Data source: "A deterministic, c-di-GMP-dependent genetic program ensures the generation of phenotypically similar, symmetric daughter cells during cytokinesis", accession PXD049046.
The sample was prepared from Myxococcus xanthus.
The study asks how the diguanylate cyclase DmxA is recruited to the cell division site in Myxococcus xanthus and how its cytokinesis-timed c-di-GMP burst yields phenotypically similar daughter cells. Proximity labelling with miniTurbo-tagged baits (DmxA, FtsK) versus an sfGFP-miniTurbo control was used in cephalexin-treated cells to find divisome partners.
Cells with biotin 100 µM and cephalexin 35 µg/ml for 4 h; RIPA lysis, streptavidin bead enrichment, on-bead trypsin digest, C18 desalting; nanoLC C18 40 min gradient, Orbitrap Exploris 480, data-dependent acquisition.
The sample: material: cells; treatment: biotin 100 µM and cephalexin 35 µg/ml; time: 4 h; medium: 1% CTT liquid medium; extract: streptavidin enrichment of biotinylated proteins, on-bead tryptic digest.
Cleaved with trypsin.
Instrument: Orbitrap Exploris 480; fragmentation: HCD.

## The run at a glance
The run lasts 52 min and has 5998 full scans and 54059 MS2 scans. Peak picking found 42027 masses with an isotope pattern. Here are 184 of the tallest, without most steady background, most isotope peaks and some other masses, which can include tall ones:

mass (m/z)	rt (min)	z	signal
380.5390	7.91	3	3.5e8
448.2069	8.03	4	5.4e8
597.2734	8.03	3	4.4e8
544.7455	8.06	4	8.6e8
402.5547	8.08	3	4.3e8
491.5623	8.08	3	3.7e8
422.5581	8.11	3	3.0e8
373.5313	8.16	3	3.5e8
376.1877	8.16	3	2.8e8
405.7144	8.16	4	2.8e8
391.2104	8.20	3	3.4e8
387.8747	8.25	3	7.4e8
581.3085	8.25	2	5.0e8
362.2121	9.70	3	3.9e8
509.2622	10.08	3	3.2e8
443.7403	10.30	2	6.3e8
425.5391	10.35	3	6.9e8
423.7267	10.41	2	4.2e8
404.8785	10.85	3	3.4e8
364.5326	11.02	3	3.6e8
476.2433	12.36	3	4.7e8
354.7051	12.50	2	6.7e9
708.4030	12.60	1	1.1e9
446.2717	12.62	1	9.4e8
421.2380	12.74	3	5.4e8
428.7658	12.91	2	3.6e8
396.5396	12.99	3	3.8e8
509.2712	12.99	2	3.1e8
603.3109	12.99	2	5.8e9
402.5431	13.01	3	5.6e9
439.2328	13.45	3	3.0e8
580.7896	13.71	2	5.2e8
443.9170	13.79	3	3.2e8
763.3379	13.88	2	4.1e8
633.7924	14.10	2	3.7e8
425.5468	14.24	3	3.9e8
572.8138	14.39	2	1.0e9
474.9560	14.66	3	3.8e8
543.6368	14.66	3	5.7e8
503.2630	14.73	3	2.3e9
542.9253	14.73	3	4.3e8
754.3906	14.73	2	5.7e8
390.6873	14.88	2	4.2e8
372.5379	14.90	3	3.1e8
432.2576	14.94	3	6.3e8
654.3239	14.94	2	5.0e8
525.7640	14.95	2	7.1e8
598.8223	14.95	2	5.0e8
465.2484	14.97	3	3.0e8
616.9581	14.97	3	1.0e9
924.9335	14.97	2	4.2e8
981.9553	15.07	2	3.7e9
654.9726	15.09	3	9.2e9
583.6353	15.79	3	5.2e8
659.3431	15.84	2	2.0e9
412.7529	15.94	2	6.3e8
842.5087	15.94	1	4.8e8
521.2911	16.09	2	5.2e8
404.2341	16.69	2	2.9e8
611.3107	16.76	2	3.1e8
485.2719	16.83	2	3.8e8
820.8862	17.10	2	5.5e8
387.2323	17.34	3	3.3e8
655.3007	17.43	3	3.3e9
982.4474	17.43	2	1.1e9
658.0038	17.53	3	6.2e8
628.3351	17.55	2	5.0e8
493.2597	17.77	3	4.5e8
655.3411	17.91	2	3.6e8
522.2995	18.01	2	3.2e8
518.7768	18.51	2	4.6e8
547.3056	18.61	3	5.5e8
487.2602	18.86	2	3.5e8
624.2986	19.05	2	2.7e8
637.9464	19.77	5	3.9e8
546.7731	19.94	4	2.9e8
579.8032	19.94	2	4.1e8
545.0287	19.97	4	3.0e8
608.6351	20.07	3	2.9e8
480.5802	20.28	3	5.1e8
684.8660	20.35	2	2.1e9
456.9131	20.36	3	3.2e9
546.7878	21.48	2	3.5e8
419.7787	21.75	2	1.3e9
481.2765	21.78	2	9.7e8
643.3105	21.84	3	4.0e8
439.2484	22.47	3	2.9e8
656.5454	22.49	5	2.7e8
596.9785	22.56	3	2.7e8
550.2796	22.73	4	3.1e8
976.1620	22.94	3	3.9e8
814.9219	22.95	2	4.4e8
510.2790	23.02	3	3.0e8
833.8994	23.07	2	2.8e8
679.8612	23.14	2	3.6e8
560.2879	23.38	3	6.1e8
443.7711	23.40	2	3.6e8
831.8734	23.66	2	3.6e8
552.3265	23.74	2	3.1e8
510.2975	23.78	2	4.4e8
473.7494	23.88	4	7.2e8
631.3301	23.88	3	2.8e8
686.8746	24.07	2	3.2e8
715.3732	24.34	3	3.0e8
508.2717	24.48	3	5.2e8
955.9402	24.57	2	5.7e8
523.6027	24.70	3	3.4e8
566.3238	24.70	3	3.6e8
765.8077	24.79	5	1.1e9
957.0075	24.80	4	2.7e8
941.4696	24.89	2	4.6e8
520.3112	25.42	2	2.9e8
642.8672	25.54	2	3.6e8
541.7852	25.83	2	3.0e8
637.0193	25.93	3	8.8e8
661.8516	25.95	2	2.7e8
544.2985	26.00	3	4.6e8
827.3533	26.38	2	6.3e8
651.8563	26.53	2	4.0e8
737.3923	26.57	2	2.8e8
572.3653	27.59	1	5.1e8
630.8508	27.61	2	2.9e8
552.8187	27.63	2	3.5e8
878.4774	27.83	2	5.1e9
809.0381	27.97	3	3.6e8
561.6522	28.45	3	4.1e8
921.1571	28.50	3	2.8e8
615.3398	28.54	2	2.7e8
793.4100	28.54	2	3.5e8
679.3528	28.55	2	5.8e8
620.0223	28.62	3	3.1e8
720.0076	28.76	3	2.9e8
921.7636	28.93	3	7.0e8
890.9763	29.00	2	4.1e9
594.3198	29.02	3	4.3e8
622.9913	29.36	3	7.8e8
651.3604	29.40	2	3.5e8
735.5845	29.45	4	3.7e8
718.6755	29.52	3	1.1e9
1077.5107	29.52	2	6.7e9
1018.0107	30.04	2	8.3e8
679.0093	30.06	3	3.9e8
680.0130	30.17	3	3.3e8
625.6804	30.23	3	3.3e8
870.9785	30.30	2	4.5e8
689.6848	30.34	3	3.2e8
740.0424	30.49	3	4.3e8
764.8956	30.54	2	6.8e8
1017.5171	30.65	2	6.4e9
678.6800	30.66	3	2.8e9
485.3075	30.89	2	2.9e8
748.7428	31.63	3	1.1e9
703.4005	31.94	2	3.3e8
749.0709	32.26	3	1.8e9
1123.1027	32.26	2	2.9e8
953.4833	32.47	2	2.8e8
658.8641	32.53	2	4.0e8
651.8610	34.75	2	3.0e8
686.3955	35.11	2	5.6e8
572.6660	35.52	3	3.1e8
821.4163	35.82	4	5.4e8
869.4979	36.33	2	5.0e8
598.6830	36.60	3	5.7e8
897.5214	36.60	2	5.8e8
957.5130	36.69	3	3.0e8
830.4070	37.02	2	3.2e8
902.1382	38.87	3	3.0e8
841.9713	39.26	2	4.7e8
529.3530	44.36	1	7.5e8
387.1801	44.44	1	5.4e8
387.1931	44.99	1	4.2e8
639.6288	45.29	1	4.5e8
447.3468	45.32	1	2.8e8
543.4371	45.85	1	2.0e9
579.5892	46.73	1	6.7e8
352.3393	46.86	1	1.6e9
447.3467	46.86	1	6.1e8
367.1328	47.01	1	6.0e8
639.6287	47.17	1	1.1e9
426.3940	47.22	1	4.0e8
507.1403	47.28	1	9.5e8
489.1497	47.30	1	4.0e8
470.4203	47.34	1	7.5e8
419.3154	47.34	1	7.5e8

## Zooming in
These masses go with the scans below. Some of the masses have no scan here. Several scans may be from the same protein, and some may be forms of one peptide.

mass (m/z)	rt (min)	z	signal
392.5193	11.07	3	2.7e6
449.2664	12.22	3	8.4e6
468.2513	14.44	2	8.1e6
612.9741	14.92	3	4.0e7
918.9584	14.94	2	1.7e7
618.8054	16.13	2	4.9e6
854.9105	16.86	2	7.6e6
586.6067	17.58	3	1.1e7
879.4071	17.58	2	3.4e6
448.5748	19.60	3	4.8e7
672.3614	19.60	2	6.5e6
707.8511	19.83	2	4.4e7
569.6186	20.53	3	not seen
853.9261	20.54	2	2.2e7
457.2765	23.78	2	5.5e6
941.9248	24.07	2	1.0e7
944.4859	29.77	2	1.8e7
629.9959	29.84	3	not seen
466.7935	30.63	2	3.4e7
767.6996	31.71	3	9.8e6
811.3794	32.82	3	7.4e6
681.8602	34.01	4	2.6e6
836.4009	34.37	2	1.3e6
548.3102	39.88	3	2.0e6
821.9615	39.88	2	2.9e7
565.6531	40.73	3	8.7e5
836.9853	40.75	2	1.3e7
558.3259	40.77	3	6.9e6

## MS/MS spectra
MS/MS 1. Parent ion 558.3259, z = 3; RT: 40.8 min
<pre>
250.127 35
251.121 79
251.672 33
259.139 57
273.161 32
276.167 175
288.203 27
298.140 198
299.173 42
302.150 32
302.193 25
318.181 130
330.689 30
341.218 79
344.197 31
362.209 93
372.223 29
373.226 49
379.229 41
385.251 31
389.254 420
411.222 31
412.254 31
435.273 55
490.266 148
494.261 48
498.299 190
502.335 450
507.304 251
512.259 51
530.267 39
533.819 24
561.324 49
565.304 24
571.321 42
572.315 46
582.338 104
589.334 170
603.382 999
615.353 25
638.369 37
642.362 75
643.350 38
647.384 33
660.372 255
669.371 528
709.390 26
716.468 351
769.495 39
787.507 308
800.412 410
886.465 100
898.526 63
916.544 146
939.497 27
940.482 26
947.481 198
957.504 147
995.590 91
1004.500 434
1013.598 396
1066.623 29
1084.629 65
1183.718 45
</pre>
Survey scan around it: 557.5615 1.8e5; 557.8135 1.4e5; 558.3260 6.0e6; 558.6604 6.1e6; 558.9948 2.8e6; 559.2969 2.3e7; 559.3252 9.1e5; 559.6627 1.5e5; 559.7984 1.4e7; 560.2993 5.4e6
Annotation:
* 603.382 = y5
* 502.335 = y4
* 389.254 = y3
* 1013.598 = y9
* 716.468 = y6
* 787.507 = y7
* 660.372 = b6
* 507.304 = y9(2+)
* 298.140 = APE internal
* 498.299 = y9-18(2+)
* 276.167 = y2
* 589.334 = b5
* 490.266 = b4
* 957.504 = b9
* 916.544 = y8
* 886.465 = b8
* 362.209 = b3
* 995.590 = y9-18
* 341.218 = LQV internal
* 642.362 = b6-18
* 1084.629 = y10
* 898.526 = y8-18
* 259.139 = y2-17
* 572.315 = b5-17
* 1183.718 = y11
* 299.173 = QVA internal
* 571.321 = b5-18
* 769.495 = y7-18
* 643.350 = b6-17
* 251.672 = y4(2+)
* 647.384 = y12-18(2+)
* 344.197 = b3-18
* 411.222 = PEAL internal
* 385.251 = y7-18(2+)
* 412.254 = LQVA internal
* 372.223 = y3-17
* 1066.623 = y10-18
* 939.497 = b9-18
* 940.482 = b9-17
* 302.193 = y5(2+)
* 533.819 = y10-18(2+)
Assignment: TFLQVAPEALTLLTR
Estimated probability: 99%
Protein: Fumarate hydratase class I (fumB, Q1D7K8)
Likely interfering peptide: LGFMSFFIR, 2+, precursor 559.30. Ions: y2 288.203, b3 318.181, y3 435.273, y4 582.338, y5 669.371, y6 800.412, y7 947.481, y8 1004.500

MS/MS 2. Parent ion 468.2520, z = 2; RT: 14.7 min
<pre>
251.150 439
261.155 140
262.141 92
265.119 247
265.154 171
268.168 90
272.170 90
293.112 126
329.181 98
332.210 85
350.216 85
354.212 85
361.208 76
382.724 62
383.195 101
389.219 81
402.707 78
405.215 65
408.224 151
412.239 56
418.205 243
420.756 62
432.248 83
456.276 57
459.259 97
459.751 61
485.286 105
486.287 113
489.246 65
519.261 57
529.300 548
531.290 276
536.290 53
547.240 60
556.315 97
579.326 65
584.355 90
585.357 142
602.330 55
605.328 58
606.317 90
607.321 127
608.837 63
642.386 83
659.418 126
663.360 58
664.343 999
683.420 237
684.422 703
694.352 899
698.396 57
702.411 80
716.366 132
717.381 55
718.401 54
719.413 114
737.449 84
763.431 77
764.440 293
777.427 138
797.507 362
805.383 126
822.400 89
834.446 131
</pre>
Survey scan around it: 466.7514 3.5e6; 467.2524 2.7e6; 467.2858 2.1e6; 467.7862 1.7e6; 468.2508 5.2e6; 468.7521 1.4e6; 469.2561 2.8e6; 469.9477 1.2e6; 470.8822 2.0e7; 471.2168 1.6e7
Annotation:
* 664.343 = y7
* 408.224 = y4
* 261.155 = y3
* 777.427 = y8
* 834.446 = y9
* 607.321 = y6
* 329.181 = b4
* 389.219 = y8(2+)
* 519.261 = y5-17
* 536.290 = y5
Assignment: TGIGAQFGGK
Estimated probability: 99%
Protein: Fumarate hydratase class I (fumB, Q1D7K8)
Likely interfering peptide: HLVVPVNR, 2+, precursor 467.29. Ions: b2 251.150, b3 350.216, y4 485.286, y5 584.355, y6 683.420

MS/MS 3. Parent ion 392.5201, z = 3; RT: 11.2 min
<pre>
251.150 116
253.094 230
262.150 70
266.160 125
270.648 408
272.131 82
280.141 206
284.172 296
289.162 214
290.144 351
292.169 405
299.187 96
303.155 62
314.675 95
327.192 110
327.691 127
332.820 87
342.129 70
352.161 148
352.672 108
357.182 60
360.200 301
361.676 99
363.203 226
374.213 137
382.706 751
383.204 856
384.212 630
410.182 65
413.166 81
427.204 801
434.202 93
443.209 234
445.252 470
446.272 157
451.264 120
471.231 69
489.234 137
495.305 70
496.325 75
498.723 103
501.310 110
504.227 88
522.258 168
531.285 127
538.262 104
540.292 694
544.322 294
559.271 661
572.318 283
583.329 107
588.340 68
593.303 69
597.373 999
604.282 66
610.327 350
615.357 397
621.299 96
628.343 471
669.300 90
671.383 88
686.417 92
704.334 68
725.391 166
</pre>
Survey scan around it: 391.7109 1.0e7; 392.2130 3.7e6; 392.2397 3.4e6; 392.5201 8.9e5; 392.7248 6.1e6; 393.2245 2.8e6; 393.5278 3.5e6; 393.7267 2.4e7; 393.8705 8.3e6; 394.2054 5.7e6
Annotation:
* 360.200 = y4
* 253.094 = b2
* 289.162 = y3
* 352.161 = b3
* 669.300 = b6-18
* 471.231 = y5-18
Assignment: DHVSTFEAGGR
Estimated probability: 90%
Protein: Fumarate hydratase class I (fumB, Q1D7K8)

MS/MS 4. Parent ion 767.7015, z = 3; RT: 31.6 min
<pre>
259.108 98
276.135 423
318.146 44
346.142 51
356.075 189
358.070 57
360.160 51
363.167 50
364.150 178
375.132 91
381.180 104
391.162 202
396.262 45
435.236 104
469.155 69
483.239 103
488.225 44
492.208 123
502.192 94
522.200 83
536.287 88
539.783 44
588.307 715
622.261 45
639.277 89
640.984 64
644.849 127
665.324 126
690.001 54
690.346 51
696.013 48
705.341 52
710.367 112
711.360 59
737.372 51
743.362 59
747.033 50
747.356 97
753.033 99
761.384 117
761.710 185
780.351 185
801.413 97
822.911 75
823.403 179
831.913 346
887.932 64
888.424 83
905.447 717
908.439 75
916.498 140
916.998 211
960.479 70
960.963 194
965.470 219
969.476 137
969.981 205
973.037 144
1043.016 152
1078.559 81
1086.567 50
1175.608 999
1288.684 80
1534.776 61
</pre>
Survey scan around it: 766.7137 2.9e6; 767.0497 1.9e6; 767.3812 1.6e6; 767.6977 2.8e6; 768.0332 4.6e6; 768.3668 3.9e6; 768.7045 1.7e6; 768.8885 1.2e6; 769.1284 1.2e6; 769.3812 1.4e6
Annotation:
* 1175.608 = y10
* 905.447 = y15(2+)
* 588.307 = y10(2+)
* 276.135 = FQ internal
* 831.913 = y14(2+)
* 965.470 = y8
* 969.981 = y16(2+) M+1
* 391.162 = DFQ internal
* 960.963 = y16-17(2+)
* 761.710 = p-18(3+)
* 780.351 = y6
* 823.403 = y14-17(2+)
* 364.150 = b3
* 1043.016 = y17(2+)
* 969.476 = y16(2+)
* 644.849 = y11(2+)
* 665.324 = y5
* 492.208 = b4
* 761.384 = b13(2+)
* 710.367 = y12(2+)
* 435.236 = y3
* 483.239 = y8(2+)
* 375.132 = QDM internal
* 639.277 = b5
* 536.287 = y4
* 522.200 = FQDM internal
* 1078.559 = y9
* 1288.684 = y11
* 822.911 = y14-18(2+)
* 908.439 = y7
* 960.479 = y16-18(2+)
* 1534.776 = y13
* 360.160 = DML internal
* 346.142 = b3-18
* 622.261 = b5-17
* 396.262 = PLGK internal
* 539.783 = y9(2+)
Assignment: TDFQFQDMLPLGKDETPYR
Estimated probability: 99%
Protein: Fumarate hydratase class I (fumB, Q1D7K8)

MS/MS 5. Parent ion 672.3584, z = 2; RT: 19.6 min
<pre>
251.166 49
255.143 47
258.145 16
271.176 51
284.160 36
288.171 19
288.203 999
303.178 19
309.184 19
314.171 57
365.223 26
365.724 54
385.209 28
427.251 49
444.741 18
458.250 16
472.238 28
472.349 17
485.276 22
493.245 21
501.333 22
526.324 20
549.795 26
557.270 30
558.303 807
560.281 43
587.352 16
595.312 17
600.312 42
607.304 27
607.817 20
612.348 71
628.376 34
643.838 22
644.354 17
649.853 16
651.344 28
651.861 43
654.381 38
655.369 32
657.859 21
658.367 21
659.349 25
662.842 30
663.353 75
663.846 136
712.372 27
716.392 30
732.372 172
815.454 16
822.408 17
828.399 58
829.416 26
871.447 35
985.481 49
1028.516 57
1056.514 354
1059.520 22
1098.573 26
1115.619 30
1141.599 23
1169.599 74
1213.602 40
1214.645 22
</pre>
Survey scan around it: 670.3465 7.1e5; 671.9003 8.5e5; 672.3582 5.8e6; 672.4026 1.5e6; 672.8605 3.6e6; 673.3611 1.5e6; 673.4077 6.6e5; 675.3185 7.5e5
Annotation:
* 288.203 = y2
* 558.303 = y9(2+)
* 1056.514 = b9
* 732.372 = y6
* 663.846 = p-17(2+)
* 663.353 = p-18(2+)
* 1169.599 = b10
* 612.348 = b5
* 1028.516 = a9
* 271.176 = y2-17
* 985.481 = y8-17
* 1213.602 = y10-17
* 871.447 = y7-17
* 607.304 = y10-17(2+)
* 549.795 = y9-17(2+)
* 1098.573 = y9-17
* 1141.599 = a10
* 493.245 = y8-17(2+)
* 444.741 = y7(2+)
Assignment: IDLNRPMSEIR
Estimated probability: 99%
Protein: Fumarate hydratase class I (fumB, Q1D7K8)

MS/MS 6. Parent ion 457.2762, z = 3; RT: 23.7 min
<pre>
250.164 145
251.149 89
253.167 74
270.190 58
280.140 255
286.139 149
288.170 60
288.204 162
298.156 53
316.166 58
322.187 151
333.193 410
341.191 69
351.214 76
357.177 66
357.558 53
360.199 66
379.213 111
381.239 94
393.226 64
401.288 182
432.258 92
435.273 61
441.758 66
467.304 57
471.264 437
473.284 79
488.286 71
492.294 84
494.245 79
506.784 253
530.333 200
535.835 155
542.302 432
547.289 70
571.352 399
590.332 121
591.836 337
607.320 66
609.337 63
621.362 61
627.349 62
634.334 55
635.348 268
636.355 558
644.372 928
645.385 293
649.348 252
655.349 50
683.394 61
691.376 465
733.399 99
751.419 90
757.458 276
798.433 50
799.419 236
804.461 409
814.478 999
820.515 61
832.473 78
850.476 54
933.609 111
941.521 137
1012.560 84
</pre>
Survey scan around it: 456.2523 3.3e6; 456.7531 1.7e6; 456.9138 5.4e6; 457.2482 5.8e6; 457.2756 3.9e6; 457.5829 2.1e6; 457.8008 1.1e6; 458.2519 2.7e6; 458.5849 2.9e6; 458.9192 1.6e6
Annotation:
* 571.352 = y10(2+)
* 535.835 = y9(2+)
* 933.609 = y8
* 381.239 = y10(3+)
* 820.515 = y7
* 467.304 = y8(2+)
* 357.558 = y9(3+)
Assignment: DIAHLLRPGHLK
Estimated probability: 90%
Protein: Fumarate hydratase class I (fumB, Q1D7K8)
Likely interfering peptide: ADVAAHITGTVWK, 3+, precursor 456.91. Ions: b3 286.139, y2 333.193, b4 357.177, y3 432.258, y5 590.332, y6 691.376, y7 804.461, y8 941.521, y9 1012.560

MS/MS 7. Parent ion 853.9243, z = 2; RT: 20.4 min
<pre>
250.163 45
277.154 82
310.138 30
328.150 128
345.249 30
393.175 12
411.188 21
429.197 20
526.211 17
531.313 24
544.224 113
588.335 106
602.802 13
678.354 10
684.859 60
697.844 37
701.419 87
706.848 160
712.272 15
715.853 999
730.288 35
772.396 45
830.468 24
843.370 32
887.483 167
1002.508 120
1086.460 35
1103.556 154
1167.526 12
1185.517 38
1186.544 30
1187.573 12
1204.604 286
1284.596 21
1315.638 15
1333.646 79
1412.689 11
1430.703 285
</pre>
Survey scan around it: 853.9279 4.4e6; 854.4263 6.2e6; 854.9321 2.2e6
Annotation:
* 715.853 = y14(2+)
* 1204.604 = y12
* 1430.703 = y14
* 887.483 = y9
* 706.848 = y14-18(2+)
* 1103.556 = y11
* 328.150 = PET internal
* 1002.508 = y10
* 544.224 = PETTD internal
* 588.335 = y6
* 701.419 = y7
* 277.154 = b2
* 1333.646 = y13
* 772.396 = y15(2+)
* 345.249 = y3
* 310.138 = PET-18 internal
* 830.468 = y8
* 531.313 = y5
* 429.197 = PETT internal
* 1315.638 = y13-18
* 602.802 = y12(2+)
* 1187.573 = y12-17
* 1412.689 = y14-18
Assignment: YLPETTDGELGGEVVK
Estimated probability: 99%
Protein: Fumarate hydratase class I (fumB, Q1D7K8)

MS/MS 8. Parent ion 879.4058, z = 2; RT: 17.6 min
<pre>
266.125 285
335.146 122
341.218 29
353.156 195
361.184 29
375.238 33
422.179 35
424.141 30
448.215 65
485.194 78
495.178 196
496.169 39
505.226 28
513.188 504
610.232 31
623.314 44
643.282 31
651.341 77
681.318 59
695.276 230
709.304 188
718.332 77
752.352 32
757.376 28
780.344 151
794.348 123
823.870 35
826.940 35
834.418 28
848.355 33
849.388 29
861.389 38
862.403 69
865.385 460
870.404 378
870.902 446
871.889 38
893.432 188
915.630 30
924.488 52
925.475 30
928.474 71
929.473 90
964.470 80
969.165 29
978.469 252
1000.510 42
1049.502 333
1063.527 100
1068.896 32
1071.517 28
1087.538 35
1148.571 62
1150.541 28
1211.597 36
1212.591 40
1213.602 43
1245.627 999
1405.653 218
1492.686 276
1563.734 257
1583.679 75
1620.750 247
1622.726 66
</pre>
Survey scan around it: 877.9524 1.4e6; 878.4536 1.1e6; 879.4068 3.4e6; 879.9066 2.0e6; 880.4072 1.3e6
Annotation:
* 1245.627 = y12
* 513.188 = b5
* 865.385 = y8
* 870.902 = p-17(2+)
* 870.404 = p-18(2+)
* 1049.502 = y10
* 266.125 = b3
* 1492.686 = y14
* 1563.734 = y15
* 978.469 = y9
* 1620.750 = y16
* 695.276 = y6
* 1405.653 = y13
* 495.178 = b5-18
* 353.156 = b4
* 893.432 = b9
* 709.304 = b7
* 780.344 = b8
* 794.348 = y7
* 335.146 = b4-18
* 1063.527 = b11
* 964.470 = b10
* 485.194 = a5
* 1583.679 = b16
* 448.215 = y4
* 1148.571 = y11
* 681.318 = a7
* 623.314 = y12(2+)
* 848.355 = y8-17
* 752.352 = a8
* 610.232 = b6
* 361.184 = y3
Assignment: HGASC[Carbamidomethyl]PVAIAVSC[Carbamidomethyl]SADR
Estimated probability: 99%
Protein: Fumarate hydratase class I (fumB, Q1D7K8)

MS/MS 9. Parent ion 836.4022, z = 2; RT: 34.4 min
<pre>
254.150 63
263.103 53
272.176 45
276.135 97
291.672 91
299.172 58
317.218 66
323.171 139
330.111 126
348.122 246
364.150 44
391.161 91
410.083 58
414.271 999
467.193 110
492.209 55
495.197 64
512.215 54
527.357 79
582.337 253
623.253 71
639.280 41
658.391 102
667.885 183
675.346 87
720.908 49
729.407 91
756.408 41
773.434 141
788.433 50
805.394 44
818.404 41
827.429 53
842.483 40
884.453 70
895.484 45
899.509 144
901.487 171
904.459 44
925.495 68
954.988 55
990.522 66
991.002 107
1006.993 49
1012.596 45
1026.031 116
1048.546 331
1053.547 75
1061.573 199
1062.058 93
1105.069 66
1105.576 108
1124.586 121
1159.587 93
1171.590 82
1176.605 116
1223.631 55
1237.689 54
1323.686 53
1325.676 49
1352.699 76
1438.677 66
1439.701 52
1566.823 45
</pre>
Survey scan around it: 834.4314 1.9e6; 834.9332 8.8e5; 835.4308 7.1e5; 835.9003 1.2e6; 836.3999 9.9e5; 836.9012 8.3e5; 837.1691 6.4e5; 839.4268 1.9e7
Annotation:
* 414.271 = y4
* 1048.546 = y9
* 348.122 = b3
* 901.487 = y8
* 773.434 = y7
* 330.111 = b3-18
* 1176.605 = y10
* 467.193 = a4
* 658.391 = y6
* 276.135 = FQ internal
* 1159.587 = y10-17
* 391.161 = DFQ internal
* 527.357 = y5
* 623.253 = b5
* 884.453 = y8-17
* 317.218 = y3
* 1438.677 = y12
* 495.197 = b4
* 492.209 = TDFQ internal
* 263.103 = DF internal
* 1323.686 = y11
* 364.150 = TDF internal
* 756.408 = y7-17
Assignment: MTDFQFQDMLPLGK via the M+1 peak
Estimated probability: 99%
Protein: Fumarate hydratase class I (fumB, Q1D7K8)

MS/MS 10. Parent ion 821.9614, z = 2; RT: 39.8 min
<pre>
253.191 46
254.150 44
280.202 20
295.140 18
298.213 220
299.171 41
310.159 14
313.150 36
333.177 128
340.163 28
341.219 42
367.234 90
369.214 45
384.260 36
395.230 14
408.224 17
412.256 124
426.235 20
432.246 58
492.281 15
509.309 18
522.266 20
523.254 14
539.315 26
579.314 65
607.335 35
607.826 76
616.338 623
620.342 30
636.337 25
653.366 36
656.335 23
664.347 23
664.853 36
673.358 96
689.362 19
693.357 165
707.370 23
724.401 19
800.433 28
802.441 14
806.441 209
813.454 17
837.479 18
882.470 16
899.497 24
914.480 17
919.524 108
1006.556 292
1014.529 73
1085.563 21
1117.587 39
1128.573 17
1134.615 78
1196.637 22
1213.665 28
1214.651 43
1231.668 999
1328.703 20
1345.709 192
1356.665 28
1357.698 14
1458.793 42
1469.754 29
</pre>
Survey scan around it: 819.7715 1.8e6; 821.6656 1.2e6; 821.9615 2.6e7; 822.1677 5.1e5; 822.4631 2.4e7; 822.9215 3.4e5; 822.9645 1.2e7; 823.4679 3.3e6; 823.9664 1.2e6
Annotation:
* 1231.668 = y11
* 616.338 = y11(2+)
* 1006.556 = y9
* 298.213 = b3
* 806.441 = y7
* 1345.709 = y12
* 693.357 = y6
* 333.177 = y3
* 412.256 = b4
* 919.524 = y8
* 673.358 = y12(2+)
* 1134.615 = y10
* 607.826 = y11-17(2+)
* 579.314 = y5
* 432.246 = y4
* 1214.651 = y11-17
* 341.219 = LLN internal
* 1458.793 = y13
* 1117.587 = y10-17
* 664.853 = y12-18(2+) M+1
* 384.260 = a4
* 313.150 = PQS internal
* 653.366 = PQSLLN internal
* 607.335 = y11-18(2+)
* 620.342 = b6-17
* 340.163 = NPQ internal
* 1213.665 = y11-18
* 539.315 = PQSLL internal
* 707.370 = b7-17
* 664.347 = y12-18(2+)
* 280.202 = b3-18
* 426.235 = PQSL internal
* 724.401 = b7
* 837.479 = b8
* 295.140 = PQS-18 internal
* 509.309 = b5
* 813.454 = p-17(2+)
* 492.281 = b5-17
* 395.230 = b4-17
Assignment: ALLNPQSLLNFVDAK
Estimated probability: 99%
Protein: Fumarate hydratase class I (fumB, Q1D7K8)

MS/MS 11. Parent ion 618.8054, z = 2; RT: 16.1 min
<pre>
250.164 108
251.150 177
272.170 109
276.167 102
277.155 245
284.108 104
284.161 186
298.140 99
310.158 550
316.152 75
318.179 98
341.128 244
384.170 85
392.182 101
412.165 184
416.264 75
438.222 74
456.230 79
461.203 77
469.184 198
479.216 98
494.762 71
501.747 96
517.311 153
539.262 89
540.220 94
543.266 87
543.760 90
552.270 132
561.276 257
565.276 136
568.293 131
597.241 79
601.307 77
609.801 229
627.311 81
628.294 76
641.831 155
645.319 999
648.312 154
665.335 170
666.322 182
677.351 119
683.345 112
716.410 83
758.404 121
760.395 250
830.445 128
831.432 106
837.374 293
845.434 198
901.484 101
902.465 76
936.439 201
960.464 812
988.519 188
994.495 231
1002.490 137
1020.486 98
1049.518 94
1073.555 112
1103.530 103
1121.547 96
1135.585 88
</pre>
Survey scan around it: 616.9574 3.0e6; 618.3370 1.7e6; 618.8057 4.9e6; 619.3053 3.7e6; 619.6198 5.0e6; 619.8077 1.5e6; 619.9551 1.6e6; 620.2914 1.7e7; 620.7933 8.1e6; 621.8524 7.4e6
Annotation:
* 645.319 = y6
* 960.464 = y9
* 277.155 = b2
* 609.801 = p-18(2+)
* 845.434 = y8
* 758.404 = y7
* 1073.555 = y10
* 392.182 = b3
* 298.140 = LDS-18 internal
* 479.216 = b4
* 318.179 = y3
* 627.311 = y6-18
* 461.203 = b4-18
* 628.294 = y6-17
* 316.152 = LDS internal
Assignment: YLDSLPTEGNK
Estimated probability: 90%
Protein: Fumarate hydratase class I (fumB, Q1D7K8)
Likely interfering peptide: DSDNAAFFSANSTQKPR, 3+, precursor 619.29. Ions: y2 272.170, y6 716.410, y7 830.445, y8 901.484, y9 988.519, y10 1135.585

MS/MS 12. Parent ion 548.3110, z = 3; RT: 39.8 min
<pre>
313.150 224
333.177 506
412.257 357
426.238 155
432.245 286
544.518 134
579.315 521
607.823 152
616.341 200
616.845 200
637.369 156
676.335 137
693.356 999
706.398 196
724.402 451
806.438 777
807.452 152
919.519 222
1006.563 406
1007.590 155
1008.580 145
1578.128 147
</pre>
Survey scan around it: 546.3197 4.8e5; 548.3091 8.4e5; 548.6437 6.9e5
Same neutral mass as scan 10, at another charge and at about the same time. Shared peaks include scan 10's y3, y4, y5, y6, y7, y8, y9 and y11(2+).
Annotation:
* 693.356 = y6
* 806.438 = y7
* 579.315 = y5
* 333.177 = y3
* 724.402 = b7
* 1006.563 = y9
* 412.257 = b4
* 432.245 = y4
* 313.150 = PQS internal
* 919.519 = y8
* 616.845 = y11(2+) M+1
* 616.341 = y11(2+)
* 706.398 = b7-18
* 637.369 = b6
* 426.238 = PQSL internal
* 607.823 = y11-17(2+)
* 676.335 = y6-17
Assignment: ALLNPQSLLNFVDAK
Estimated probability: 99%
Protein: Fumarate hydratase class I (fumB, Q1D7K8)

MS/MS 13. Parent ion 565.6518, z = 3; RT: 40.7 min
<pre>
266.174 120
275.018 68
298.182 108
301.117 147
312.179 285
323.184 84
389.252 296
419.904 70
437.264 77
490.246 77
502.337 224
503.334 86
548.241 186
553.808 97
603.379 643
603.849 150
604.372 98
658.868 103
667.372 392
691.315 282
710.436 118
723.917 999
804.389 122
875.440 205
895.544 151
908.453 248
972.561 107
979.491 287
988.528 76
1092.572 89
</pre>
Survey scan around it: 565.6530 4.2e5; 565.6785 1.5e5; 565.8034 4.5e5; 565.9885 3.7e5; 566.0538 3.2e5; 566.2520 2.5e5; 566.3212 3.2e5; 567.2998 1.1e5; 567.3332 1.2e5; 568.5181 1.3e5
Against scan 1, this peptide measures about 21.98 Da heavier. Recurring here: that scan's y3, y4 and y5. Moved by the same mass: that scan's b8 to 908.453, b9 to 979.491.
Annotation:
* 723.917 = y13(2+)
* 603.379 = y5
* 667.372 = y12(2+)
* 389.252 = y3
* 979.491 = b9
* 908.453 = b8
* 502.337 = y4
* 658.868 = y12-17(2+)
* 553.808 = y10(2+)
* 1092.572 = b10
Assignment: TFLQVAPEALTLLTR + a sodium ion in place of a proton (+21.982 Da) (site open)
Estimated probability: 90%
Protein: Fumarate hydratase class I (fumB, Q1D7K8)

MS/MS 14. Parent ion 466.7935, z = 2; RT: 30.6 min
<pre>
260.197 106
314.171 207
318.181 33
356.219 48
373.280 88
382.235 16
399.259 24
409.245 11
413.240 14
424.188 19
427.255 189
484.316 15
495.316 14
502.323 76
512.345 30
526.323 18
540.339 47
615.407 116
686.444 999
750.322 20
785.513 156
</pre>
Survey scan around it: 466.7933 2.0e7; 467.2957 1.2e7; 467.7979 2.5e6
Annotation:
* 686.444 = y6
* 314.171 = ALE internal
* 427.255 = ALEL internal
* 785.513 = y7
* 615.407 = y5
* 260.197 = y2
* 373.280 = y3
* 502.323 = y4
* 356.219 = LEL internal
* 318.181 = b3
* 484.316 = y4-18
* 413.240 = VALE internal
Assignment: FVALELLK
Estimated probability: 99%
Protein: Fumarate hydratase class I (fumB, Q1D7K8)

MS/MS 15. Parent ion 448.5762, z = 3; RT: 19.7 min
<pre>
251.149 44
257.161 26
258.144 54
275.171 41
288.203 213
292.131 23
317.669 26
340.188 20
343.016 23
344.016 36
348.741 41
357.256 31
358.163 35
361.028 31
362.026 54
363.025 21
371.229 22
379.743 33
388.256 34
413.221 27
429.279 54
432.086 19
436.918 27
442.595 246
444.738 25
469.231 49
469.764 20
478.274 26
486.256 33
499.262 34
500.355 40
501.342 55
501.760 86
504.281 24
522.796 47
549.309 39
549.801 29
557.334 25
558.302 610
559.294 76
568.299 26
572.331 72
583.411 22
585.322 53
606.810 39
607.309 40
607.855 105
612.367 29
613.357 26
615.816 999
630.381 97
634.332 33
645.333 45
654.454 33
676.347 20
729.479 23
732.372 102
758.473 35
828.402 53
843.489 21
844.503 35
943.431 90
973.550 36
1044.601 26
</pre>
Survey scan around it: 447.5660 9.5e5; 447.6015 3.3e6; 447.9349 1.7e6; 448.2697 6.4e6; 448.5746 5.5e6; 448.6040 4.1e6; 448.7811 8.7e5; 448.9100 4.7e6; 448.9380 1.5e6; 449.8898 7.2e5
The same neutral mass as scan 5, at another charge and at about the same time. Recurring here: that scan's y2, y6, y7(2+) and y9(2+).
Annotation:
* 615.816 = y10(2+)
* 558.302 = y9(2+)
* 288.203 = y2
* 732.372 = y6
* 501.760 = y8(2+)
* 607.309 = y10-17(2+)
* 606.810 = y10-18(2+)
* 499.262 = DLNR internal
* 444.738 = y7(2+)
* 504.281 = y4
Assignment: IDLNRPMSEIR
Estimated probability: 99%
Protein: Fumarate hydratase class I (fumB, Q1D7K8)
Likely interfering peptide: KVEEVKELLQK, 3+, precursor 448.27. Ions: y2 275.171, y3 388.256, b4 486.256, y4 501.342, b5 585.322, y5 630.381, y6 758.473

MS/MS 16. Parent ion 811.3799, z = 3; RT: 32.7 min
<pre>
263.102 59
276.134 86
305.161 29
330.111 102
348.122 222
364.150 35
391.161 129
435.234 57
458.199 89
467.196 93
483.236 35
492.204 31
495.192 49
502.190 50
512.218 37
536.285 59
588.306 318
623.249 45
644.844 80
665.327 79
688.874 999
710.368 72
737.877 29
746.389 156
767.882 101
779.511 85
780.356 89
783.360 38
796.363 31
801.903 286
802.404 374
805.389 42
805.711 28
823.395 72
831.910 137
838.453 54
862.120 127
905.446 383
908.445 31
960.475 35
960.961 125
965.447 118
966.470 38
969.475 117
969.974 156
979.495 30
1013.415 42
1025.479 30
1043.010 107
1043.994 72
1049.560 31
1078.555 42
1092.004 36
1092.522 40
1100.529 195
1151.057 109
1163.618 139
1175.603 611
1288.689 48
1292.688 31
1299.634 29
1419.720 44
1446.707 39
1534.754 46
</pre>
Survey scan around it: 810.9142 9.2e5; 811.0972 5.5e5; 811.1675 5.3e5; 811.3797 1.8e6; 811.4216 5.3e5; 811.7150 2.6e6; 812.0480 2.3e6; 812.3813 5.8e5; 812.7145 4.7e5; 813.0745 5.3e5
Against scan 4, this peptide measures about 131.04 Da heavier. The peaks in common include that scan's y11, y11(2+), y12(2+), y13, y14(2+), y15(2+), y16(2+) and y17(2+). Shifted by that mass: that scan's b3 to 495.192 (b4 here), b4 to 623.249 (b5 here).
Annotation:
* 1175.603 = y10
* 905.446 = y15(2+)
* 588.306 = y10(2+)
* 348.122 = b3
* 1100.529 = y18(2+)
* 969.974 = y16(2+) M+1
* 831.910 = y14(2+)
* 391.161 = DFQ internal
* 960.961 = y16-17(2+)
* 969.475 = y16(2+)
* 1151.057 = y19(2+)
* 1043.010 = y17(2+)
* 330.111 = b3-18
* 767.882 = y13(2+)
* 467.196 = a4
* 780.356 = y6
* 276.134 = FQ internal
* 644.844 = y11(2+)
* 665.327 = y5
* 823.395 = y14-17(2+)
* 710.368 = y12(2+)
* 263.102 = DF internal
* 536.285 = y4
* 435.234 = y3
* 495.192 = b4
* 1288.689 = y11
* 1534.754 = y13
* 623.249 = b5
* 1419.720 = y12
* 1013.415 = b8
* 1078.555 = y9
* 1092.004 = y18-17(2+)
* 364.150 = TDF internal
* 483.236 = y8(2+)
* 960.475 = y16-18(2+)
* 908.445 = y7
* 805.711 = p-17(3+)
Assignment: MTDFQFQDMLPLGKDETPYR
Estimated probability: 99%
Protein: Fumarate hydratase class I (fumB, Q1D7K8)

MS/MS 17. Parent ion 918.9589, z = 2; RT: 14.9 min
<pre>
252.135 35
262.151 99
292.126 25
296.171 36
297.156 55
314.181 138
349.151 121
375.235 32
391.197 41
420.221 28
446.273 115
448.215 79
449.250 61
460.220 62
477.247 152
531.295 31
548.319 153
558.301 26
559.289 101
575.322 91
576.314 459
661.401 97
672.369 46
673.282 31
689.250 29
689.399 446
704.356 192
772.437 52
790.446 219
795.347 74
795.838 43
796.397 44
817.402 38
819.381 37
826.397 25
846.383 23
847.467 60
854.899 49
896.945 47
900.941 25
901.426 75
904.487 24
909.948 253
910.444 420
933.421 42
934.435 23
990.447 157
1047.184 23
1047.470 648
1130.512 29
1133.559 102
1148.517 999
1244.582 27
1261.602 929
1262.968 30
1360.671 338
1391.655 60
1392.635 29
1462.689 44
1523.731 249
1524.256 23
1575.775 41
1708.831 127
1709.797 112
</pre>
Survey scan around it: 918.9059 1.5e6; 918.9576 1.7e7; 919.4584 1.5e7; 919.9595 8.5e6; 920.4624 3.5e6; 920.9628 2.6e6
Annotation:
* 1148.517 = y11
* 1261.602 = y12
* 1047.470 = y10
* 576.314 = b5
* 689.399 = b6
* 910.444 = p-17(2+)
* 1360.671 = y13
* 909.948 = p-18(2+)
* 1523.731 = y14
* 790.446 = b7
* 704.356 = y6
* 990.447 = y9
* 548.319 = a5
* 477.247 = b4
* 314.181 = b3
* 1708.831 = y16
* 349.151 = GQY internal
* 446.273 = y4
* 1133.559 = b11
* 559.289 = b5-17
* 262.151 = y2
* 661.401 = a6
* 575.322 = y5
* 460.220 = b4-17
* 449.250 = a4
* 847.467 = b8
* 1391.655 = b13
* 297.156 = b3-17
* 772.437 = b7-18
* 672.369 = b6-17
* 1462.689 = b14
* 933.421 = y8
* 391.197 = QYV internal
* 1575.775 = b15
* 817.402 = y15-18(2+)
* 819.381 = y7
* 296.171 = b3-18
* 375.235 = y3
* 1130.512 = y11-18
* 1244.582 = b12-18
* 558.301 = b5-18
* 826.397 = y15(2+)
* 904.487 = b9
Assignment: KGQYVITGGNDEEAISR
Estimated probability: 99%
Protein: Fumarate hydratase class I (fumB, Q1D7K8)

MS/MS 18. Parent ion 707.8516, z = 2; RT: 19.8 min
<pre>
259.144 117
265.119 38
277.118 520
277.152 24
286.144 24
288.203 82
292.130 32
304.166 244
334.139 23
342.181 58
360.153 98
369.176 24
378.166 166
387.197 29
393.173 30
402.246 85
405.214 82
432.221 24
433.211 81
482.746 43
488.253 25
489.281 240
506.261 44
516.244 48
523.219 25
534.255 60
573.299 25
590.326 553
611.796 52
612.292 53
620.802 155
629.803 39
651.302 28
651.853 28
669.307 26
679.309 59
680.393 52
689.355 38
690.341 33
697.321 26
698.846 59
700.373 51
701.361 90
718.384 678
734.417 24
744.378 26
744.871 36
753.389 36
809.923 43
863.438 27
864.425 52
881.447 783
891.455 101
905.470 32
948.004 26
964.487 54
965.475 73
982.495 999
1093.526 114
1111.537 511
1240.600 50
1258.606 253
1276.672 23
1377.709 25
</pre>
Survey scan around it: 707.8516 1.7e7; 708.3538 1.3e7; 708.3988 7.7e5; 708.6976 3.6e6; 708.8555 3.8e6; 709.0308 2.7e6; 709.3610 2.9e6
Annotation:
* 982.495 = y8
* 881.447 = y7
* 718.384 = y6
* 590.326 = y5
* 277.118 = FE internal
* 1111.537 = y9
* 1258.606 = y10
* 304.166 = b3
* 489.281 = y4
* 378.166 = FET internal
* 620.802 = y10-18(2+)
* 1093.526 = y9-18
* 360.153 = FET-18 internal
* 701.361 = y6-17
* 402.246 = y3
* 288.203 = y2
* 405.214 = a4
* 433.211 = b4
* 965.475 = y8-17
* 534.255 = b5
* 679.309 = b6-18
* 698.846 = p-18(2+)
* 964.487 = y8-18
* 864.425 = y7-17
* 700.373 = y6-18
* 516.244 = b5-18
* 506.261 = a5
* 482.746 = y8-18(2+)
* 629.803 = y10(2+)
* 265.119 = TY internal
* 292.130 = YQ internal
* 863.438 = y7-18
* 697.321 = b6
* 573.299 = y5-17
* 432.221 = y7-18(2+)
Assignment: GVFETYQTSNLR
Estimated probability: 99%
Protein: Fumarate hydratase class I (fumB, Q1D7K8)

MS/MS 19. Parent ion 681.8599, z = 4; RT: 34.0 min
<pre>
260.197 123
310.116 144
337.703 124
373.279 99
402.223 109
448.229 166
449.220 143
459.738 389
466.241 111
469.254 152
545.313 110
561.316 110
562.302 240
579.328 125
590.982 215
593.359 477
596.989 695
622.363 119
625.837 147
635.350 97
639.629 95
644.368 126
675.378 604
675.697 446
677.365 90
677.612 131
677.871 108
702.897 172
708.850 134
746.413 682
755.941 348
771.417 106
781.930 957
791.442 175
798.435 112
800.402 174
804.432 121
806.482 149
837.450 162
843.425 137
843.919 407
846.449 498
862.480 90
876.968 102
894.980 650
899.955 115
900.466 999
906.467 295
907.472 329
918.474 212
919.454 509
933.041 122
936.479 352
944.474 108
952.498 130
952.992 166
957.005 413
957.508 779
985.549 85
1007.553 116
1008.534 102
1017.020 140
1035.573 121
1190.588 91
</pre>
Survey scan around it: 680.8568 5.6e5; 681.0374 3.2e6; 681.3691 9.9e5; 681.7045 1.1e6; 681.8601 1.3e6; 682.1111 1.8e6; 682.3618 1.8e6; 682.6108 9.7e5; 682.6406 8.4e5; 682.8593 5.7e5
Annotation:
* 781.930 = y14(2+)
* 596.989 = y16(3+)
* 746.413 = y13(2+)
* 894.980 = y16(2+)
* 675.378 = b6-17
* 919.454 = b8-17
* 846.449 = y15(2+)
* 593.359 = y10-18(2+)
* 459.738 = b8-18(2+)
* 936.479 = b8
* 562.302 = b5-17
* 918.474 = b8-18
* 702.897 = y12(2+)
* 448.229 = b4-18
* 952.992 = y17(2+) M+1
* 837.450 = y15-18(2+)
* 449.220 = b4-17
* 1017.020 = y18(2+)
* 677.612 = p-17(4+)
* 952.498 = y17(2+)
* 579.328 = b5
* 337.703 = b6-18(2+)
* 260.197 = y2
* 804.432 = b7-17
* 466.241 = b4
* 561.316 = b5-18
* 402.223 = b7-18(2+)
* 373.279 = y3
* 677.365 = p-18(4+)
Assignment: QLSHILEDPEASSNDRFVALELLK
Estimated probability: 90%
Protein: Fumarate hydratase class I (fumB, Q1D7K8)

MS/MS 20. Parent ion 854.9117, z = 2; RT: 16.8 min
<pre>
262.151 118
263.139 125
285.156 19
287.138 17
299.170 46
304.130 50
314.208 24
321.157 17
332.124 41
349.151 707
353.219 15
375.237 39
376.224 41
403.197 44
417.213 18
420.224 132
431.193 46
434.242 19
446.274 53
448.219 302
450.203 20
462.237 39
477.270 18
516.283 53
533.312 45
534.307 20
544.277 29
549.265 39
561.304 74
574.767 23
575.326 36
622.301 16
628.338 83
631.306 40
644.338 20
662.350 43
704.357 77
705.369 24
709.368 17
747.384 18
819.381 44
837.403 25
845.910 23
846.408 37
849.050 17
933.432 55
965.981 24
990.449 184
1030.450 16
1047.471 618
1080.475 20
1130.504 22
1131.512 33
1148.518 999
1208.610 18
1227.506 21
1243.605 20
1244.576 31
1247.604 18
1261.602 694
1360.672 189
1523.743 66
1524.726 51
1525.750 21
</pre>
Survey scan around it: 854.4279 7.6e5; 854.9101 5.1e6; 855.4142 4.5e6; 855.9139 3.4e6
Compared with scan 17, this peptide measures about 128.09 Da lighter. The peaks in common include scan 17's y7, y8, y9, y10, y11, y12, y13 and y14. Moved by the same mass: that scan's b4 to 349.151 (b3 here), b5 to 448.219 (b4 here), b6 to 561.304 (b5 here), b7 to 662.350 (b6 here).
Annotation:
* 1148.518 = y11
* 349.151 = b3
* 1261.602 = y12
* 1047.471 = y10
* 448.219 = b4
* 1360.672 = y13
* 990.449 = y9
* 420.224 = a4
* 263.139 = YV internal
* 262.151 = y2
* 704.357 = y6
* 561.304 = b5
* 1523.743 = y14
* 933.432 = y8
* 446.274 = y4
* 431.193 = b4-17
* 533.312 = a5
* 819.381 = y7
* 662.350 = b6
* 332.124 = b3-17
* 376.224 = YVI internal
* 631.306 = y12(2+)
* 375.237 = y3
* 846.408 = p-18(2+) M+1
* 1244.576 = y12-17
* 544.277 = b5-17
* 314.208 = VIT internal
* 574.767 = y11(2+)
* 845.910 = p-18(2+)
* 1130.504 = y11-18
* 1243.605 = y12-18
* 644.338 = b6-18
* 477.270 = YVIT internal
* 321.157 = a3
* 1030.450 = y10-17
* 622.301 = y12-18(2+)
Assignment: GQYVITGGNDEEAISR
Estimated probability: 99%
Protein: Fumarate hydratase class I (fumB, Q1D7K8)

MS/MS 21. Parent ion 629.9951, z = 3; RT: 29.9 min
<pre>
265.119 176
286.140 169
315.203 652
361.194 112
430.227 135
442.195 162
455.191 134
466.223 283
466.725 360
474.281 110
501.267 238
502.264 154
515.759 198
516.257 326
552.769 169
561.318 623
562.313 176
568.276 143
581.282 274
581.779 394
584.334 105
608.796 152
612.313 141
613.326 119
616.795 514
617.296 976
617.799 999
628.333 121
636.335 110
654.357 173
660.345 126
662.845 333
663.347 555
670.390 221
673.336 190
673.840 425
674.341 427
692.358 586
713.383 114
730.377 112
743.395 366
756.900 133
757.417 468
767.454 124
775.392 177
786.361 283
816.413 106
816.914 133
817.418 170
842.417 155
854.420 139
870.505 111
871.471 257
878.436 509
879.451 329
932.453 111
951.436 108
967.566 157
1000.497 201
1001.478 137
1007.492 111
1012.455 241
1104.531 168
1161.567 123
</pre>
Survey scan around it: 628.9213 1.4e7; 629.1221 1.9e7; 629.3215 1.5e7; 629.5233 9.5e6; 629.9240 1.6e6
Annotation:
* 315.203 = y3
* 743.395 = y7
* 501.267 = y5
* 1000.497 = y9
* 854.420 = y8-17
* 430.227 = y4
* 628.333 = b6
Assignment: ITQDGIFLEQLEADPAK
Estimated probability: 90%
Protein: Fumarate hydratase class I (fumB, Q1D7K8)
Likely interfering peptide: TKDPTQDPEWMSLWR, 3+, precursor 630.63. Ions: y3 474.281, y4 561.318, y5 692.358, b7 786.361, y6 878.436, b9 1012.455, y8 1104.531

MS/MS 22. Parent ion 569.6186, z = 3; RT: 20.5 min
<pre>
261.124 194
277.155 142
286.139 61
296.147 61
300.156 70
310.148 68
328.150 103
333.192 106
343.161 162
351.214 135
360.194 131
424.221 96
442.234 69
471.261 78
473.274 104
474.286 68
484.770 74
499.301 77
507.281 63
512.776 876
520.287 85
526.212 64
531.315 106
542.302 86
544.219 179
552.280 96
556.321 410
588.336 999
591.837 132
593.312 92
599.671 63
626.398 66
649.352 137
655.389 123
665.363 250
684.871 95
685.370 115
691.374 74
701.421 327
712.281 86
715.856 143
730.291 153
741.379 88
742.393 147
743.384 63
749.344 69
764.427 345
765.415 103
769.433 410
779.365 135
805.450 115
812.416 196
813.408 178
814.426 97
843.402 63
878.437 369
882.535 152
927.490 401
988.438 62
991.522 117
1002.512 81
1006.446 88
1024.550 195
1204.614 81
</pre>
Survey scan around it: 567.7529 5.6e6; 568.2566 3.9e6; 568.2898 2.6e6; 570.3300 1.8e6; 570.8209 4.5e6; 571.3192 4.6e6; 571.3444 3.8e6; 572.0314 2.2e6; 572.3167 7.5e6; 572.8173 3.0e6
Same neutral mass as scan 7, in a different charge state and at about the same time. Recurring here: scan 7's b2, y5, y6, y7, y10, y12 and y14(2+).
Annotation:
* 588.336 = y6
* 701.421 = y7
* 343.161 = GGEV internal
* 715.856 = y14(2+)
* 277.155 = b2
* 351.214 = y7(2+)
* 531.315 = y5
* 328.150 = PET internal
* 552.280 = y11(2+)
* 1006.446 = b9
* 1002.512 = y10
* 1204.614 = y12
* 300.156 = GEL internal
* 286.139 = GEV internal
Assignment: YLPETTDGELGGEVVK
Estimated probability: 99%
Protein: Fumarate hydratase class I (fumB, Q1D7K8)
Likely interfering peptide: IPYVIQYNK, 2+, precursor 569.32. Ions: y3 424.221, b4 473.274, y5 665.363, y6 764.427, y7 927.490, b8 991.522, y8 1024.550

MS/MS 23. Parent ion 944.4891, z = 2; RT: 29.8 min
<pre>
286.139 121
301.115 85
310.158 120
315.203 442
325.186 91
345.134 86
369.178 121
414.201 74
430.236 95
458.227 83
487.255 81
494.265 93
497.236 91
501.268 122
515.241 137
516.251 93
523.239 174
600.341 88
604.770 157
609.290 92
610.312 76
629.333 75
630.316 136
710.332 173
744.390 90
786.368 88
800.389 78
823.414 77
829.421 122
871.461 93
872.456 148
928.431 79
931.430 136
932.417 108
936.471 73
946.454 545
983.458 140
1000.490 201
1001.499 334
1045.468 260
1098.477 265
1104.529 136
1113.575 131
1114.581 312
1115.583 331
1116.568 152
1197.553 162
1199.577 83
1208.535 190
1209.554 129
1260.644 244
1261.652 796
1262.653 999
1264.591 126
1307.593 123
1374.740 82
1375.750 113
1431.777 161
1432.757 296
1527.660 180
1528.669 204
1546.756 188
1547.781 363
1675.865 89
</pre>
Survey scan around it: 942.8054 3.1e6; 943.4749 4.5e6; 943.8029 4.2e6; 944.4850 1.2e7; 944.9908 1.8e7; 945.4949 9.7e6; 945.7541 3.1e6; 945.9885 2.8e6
The same neutral mass as scan 21, in a different charge state and at about the same time. Recurring here: that scan's y3, y4, y5 and y9.
Annotation:
* 315.203 = y3
* 1260.644 = y11
* 1000.490 = y9
* 983.458 = y9-17
* 515.241 = b5
* 630.316 = y6
* 1113.575 = y10
* 501.268 = y5
* 430.236 = y4
* 871.461 = y8
* 325.186 = b3-18
* 497.236 = b5-18
* 458.227 = b4
* 487.255 = a5
* 610.312 = b6-18
Assignment: ITQDGIFLEQLEADPAK
Estimated probability: 99%
Protein: Fumarate hydratase class I (fumB, Q1D7K8)
Likely interfering peptide: LYGHSSASGANYVSNEVDC[Carbamidomethyl]LTDFEAK, 3+, precursor 945.42. Ions: y4 494.265, y5 609.290, y6 710.332, b10 931.430, b11 1045.468, y9 1098.477, y10 1197.553, b12 1208.535, y13 1527.660

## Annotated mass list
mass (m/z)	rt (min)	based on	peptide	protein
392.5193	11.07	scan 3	DHVSTFEAGGR	fumB
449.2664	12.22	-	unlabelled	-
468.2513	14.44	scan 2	TGIGAQFGGK	fumB
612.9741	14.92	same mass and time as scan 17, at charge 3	KGQYVITGGNDEEAISR	fumB
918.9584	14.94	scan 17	KGQYVITGGNDEEAISR	fumB
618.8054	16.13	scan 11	YLDSLPTEGNK	fumB
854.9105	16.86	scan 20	GQYVITGGNDEEAISR	fumB
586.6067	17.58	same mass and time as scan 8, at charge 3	HGASC[Carbamidomethyl]PVAIAVSC[Carbamidomethyl]SADR	fumB
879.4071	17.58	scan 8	HGASC[Carbamidomethyl]PVAIAVSC[Carbamidomethyl]SADR	fumB
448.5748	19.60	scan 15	IDLNRPMSEIR	fumB
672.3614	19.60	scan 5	IDLNRPMSEIR	fumB
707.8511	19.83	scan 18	GVFETYQTSNLR	fumB
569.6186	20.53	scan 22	YLPETTDGELGGEVVK	fumB
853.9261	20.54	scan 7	YLPETTDGELGGEVVK	fumB
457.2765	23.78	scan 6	DIAHLLRPGHLK	fumB
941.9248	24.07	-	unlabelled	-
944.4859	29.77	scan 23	ITQDGIFLEQLEADPAK	fumB
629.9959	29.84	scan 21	ITQDGIFLEQLEADPAK	fumB
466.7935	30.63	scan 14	FVALELLK	fumB
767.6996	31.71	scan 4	TDFQFQDMLPLGKDETPYR	fumB
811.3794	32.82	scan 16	MTDFQFQDMLPLGKDETPYR	fumB
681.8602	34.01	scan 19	QLSHILEDPEASSNDRFVALELLK	fumB
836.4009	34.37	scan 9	MTDFQFQDMLPLGK via the M+1 peak	fumB
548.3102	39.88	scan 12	ALLNPQSLLNFVDAK	fumB
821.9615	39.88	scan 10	ALLNPQSLLNFVDAK	fumB
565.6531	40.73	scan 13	TFLQVAPEALTLLTR plus a sodium ion in place of a proton (+21.982 Da), site not determined	fumB
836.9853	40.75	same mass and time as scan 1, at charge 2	TFLQVAPEALTLLTR	fumB
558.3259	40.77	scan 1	TFLQVAPEALTLLTR	fumB

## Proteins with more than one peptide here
- Scans 1, 2, 3, 4, 5, 6, 7, 8, 9, 10, 11, 12, 13, 14, 15, 16, 17, 18, 19, 20, 21, 22 and 23: 18 peptides of Fumarate hydratase class I (fumB, Q1D7K8). These scans cover residues 25-44, 49-74, 79-114, 139-167, 223-237, 274-284, 305-314, 328-344 and 350-393 of its 569 residues.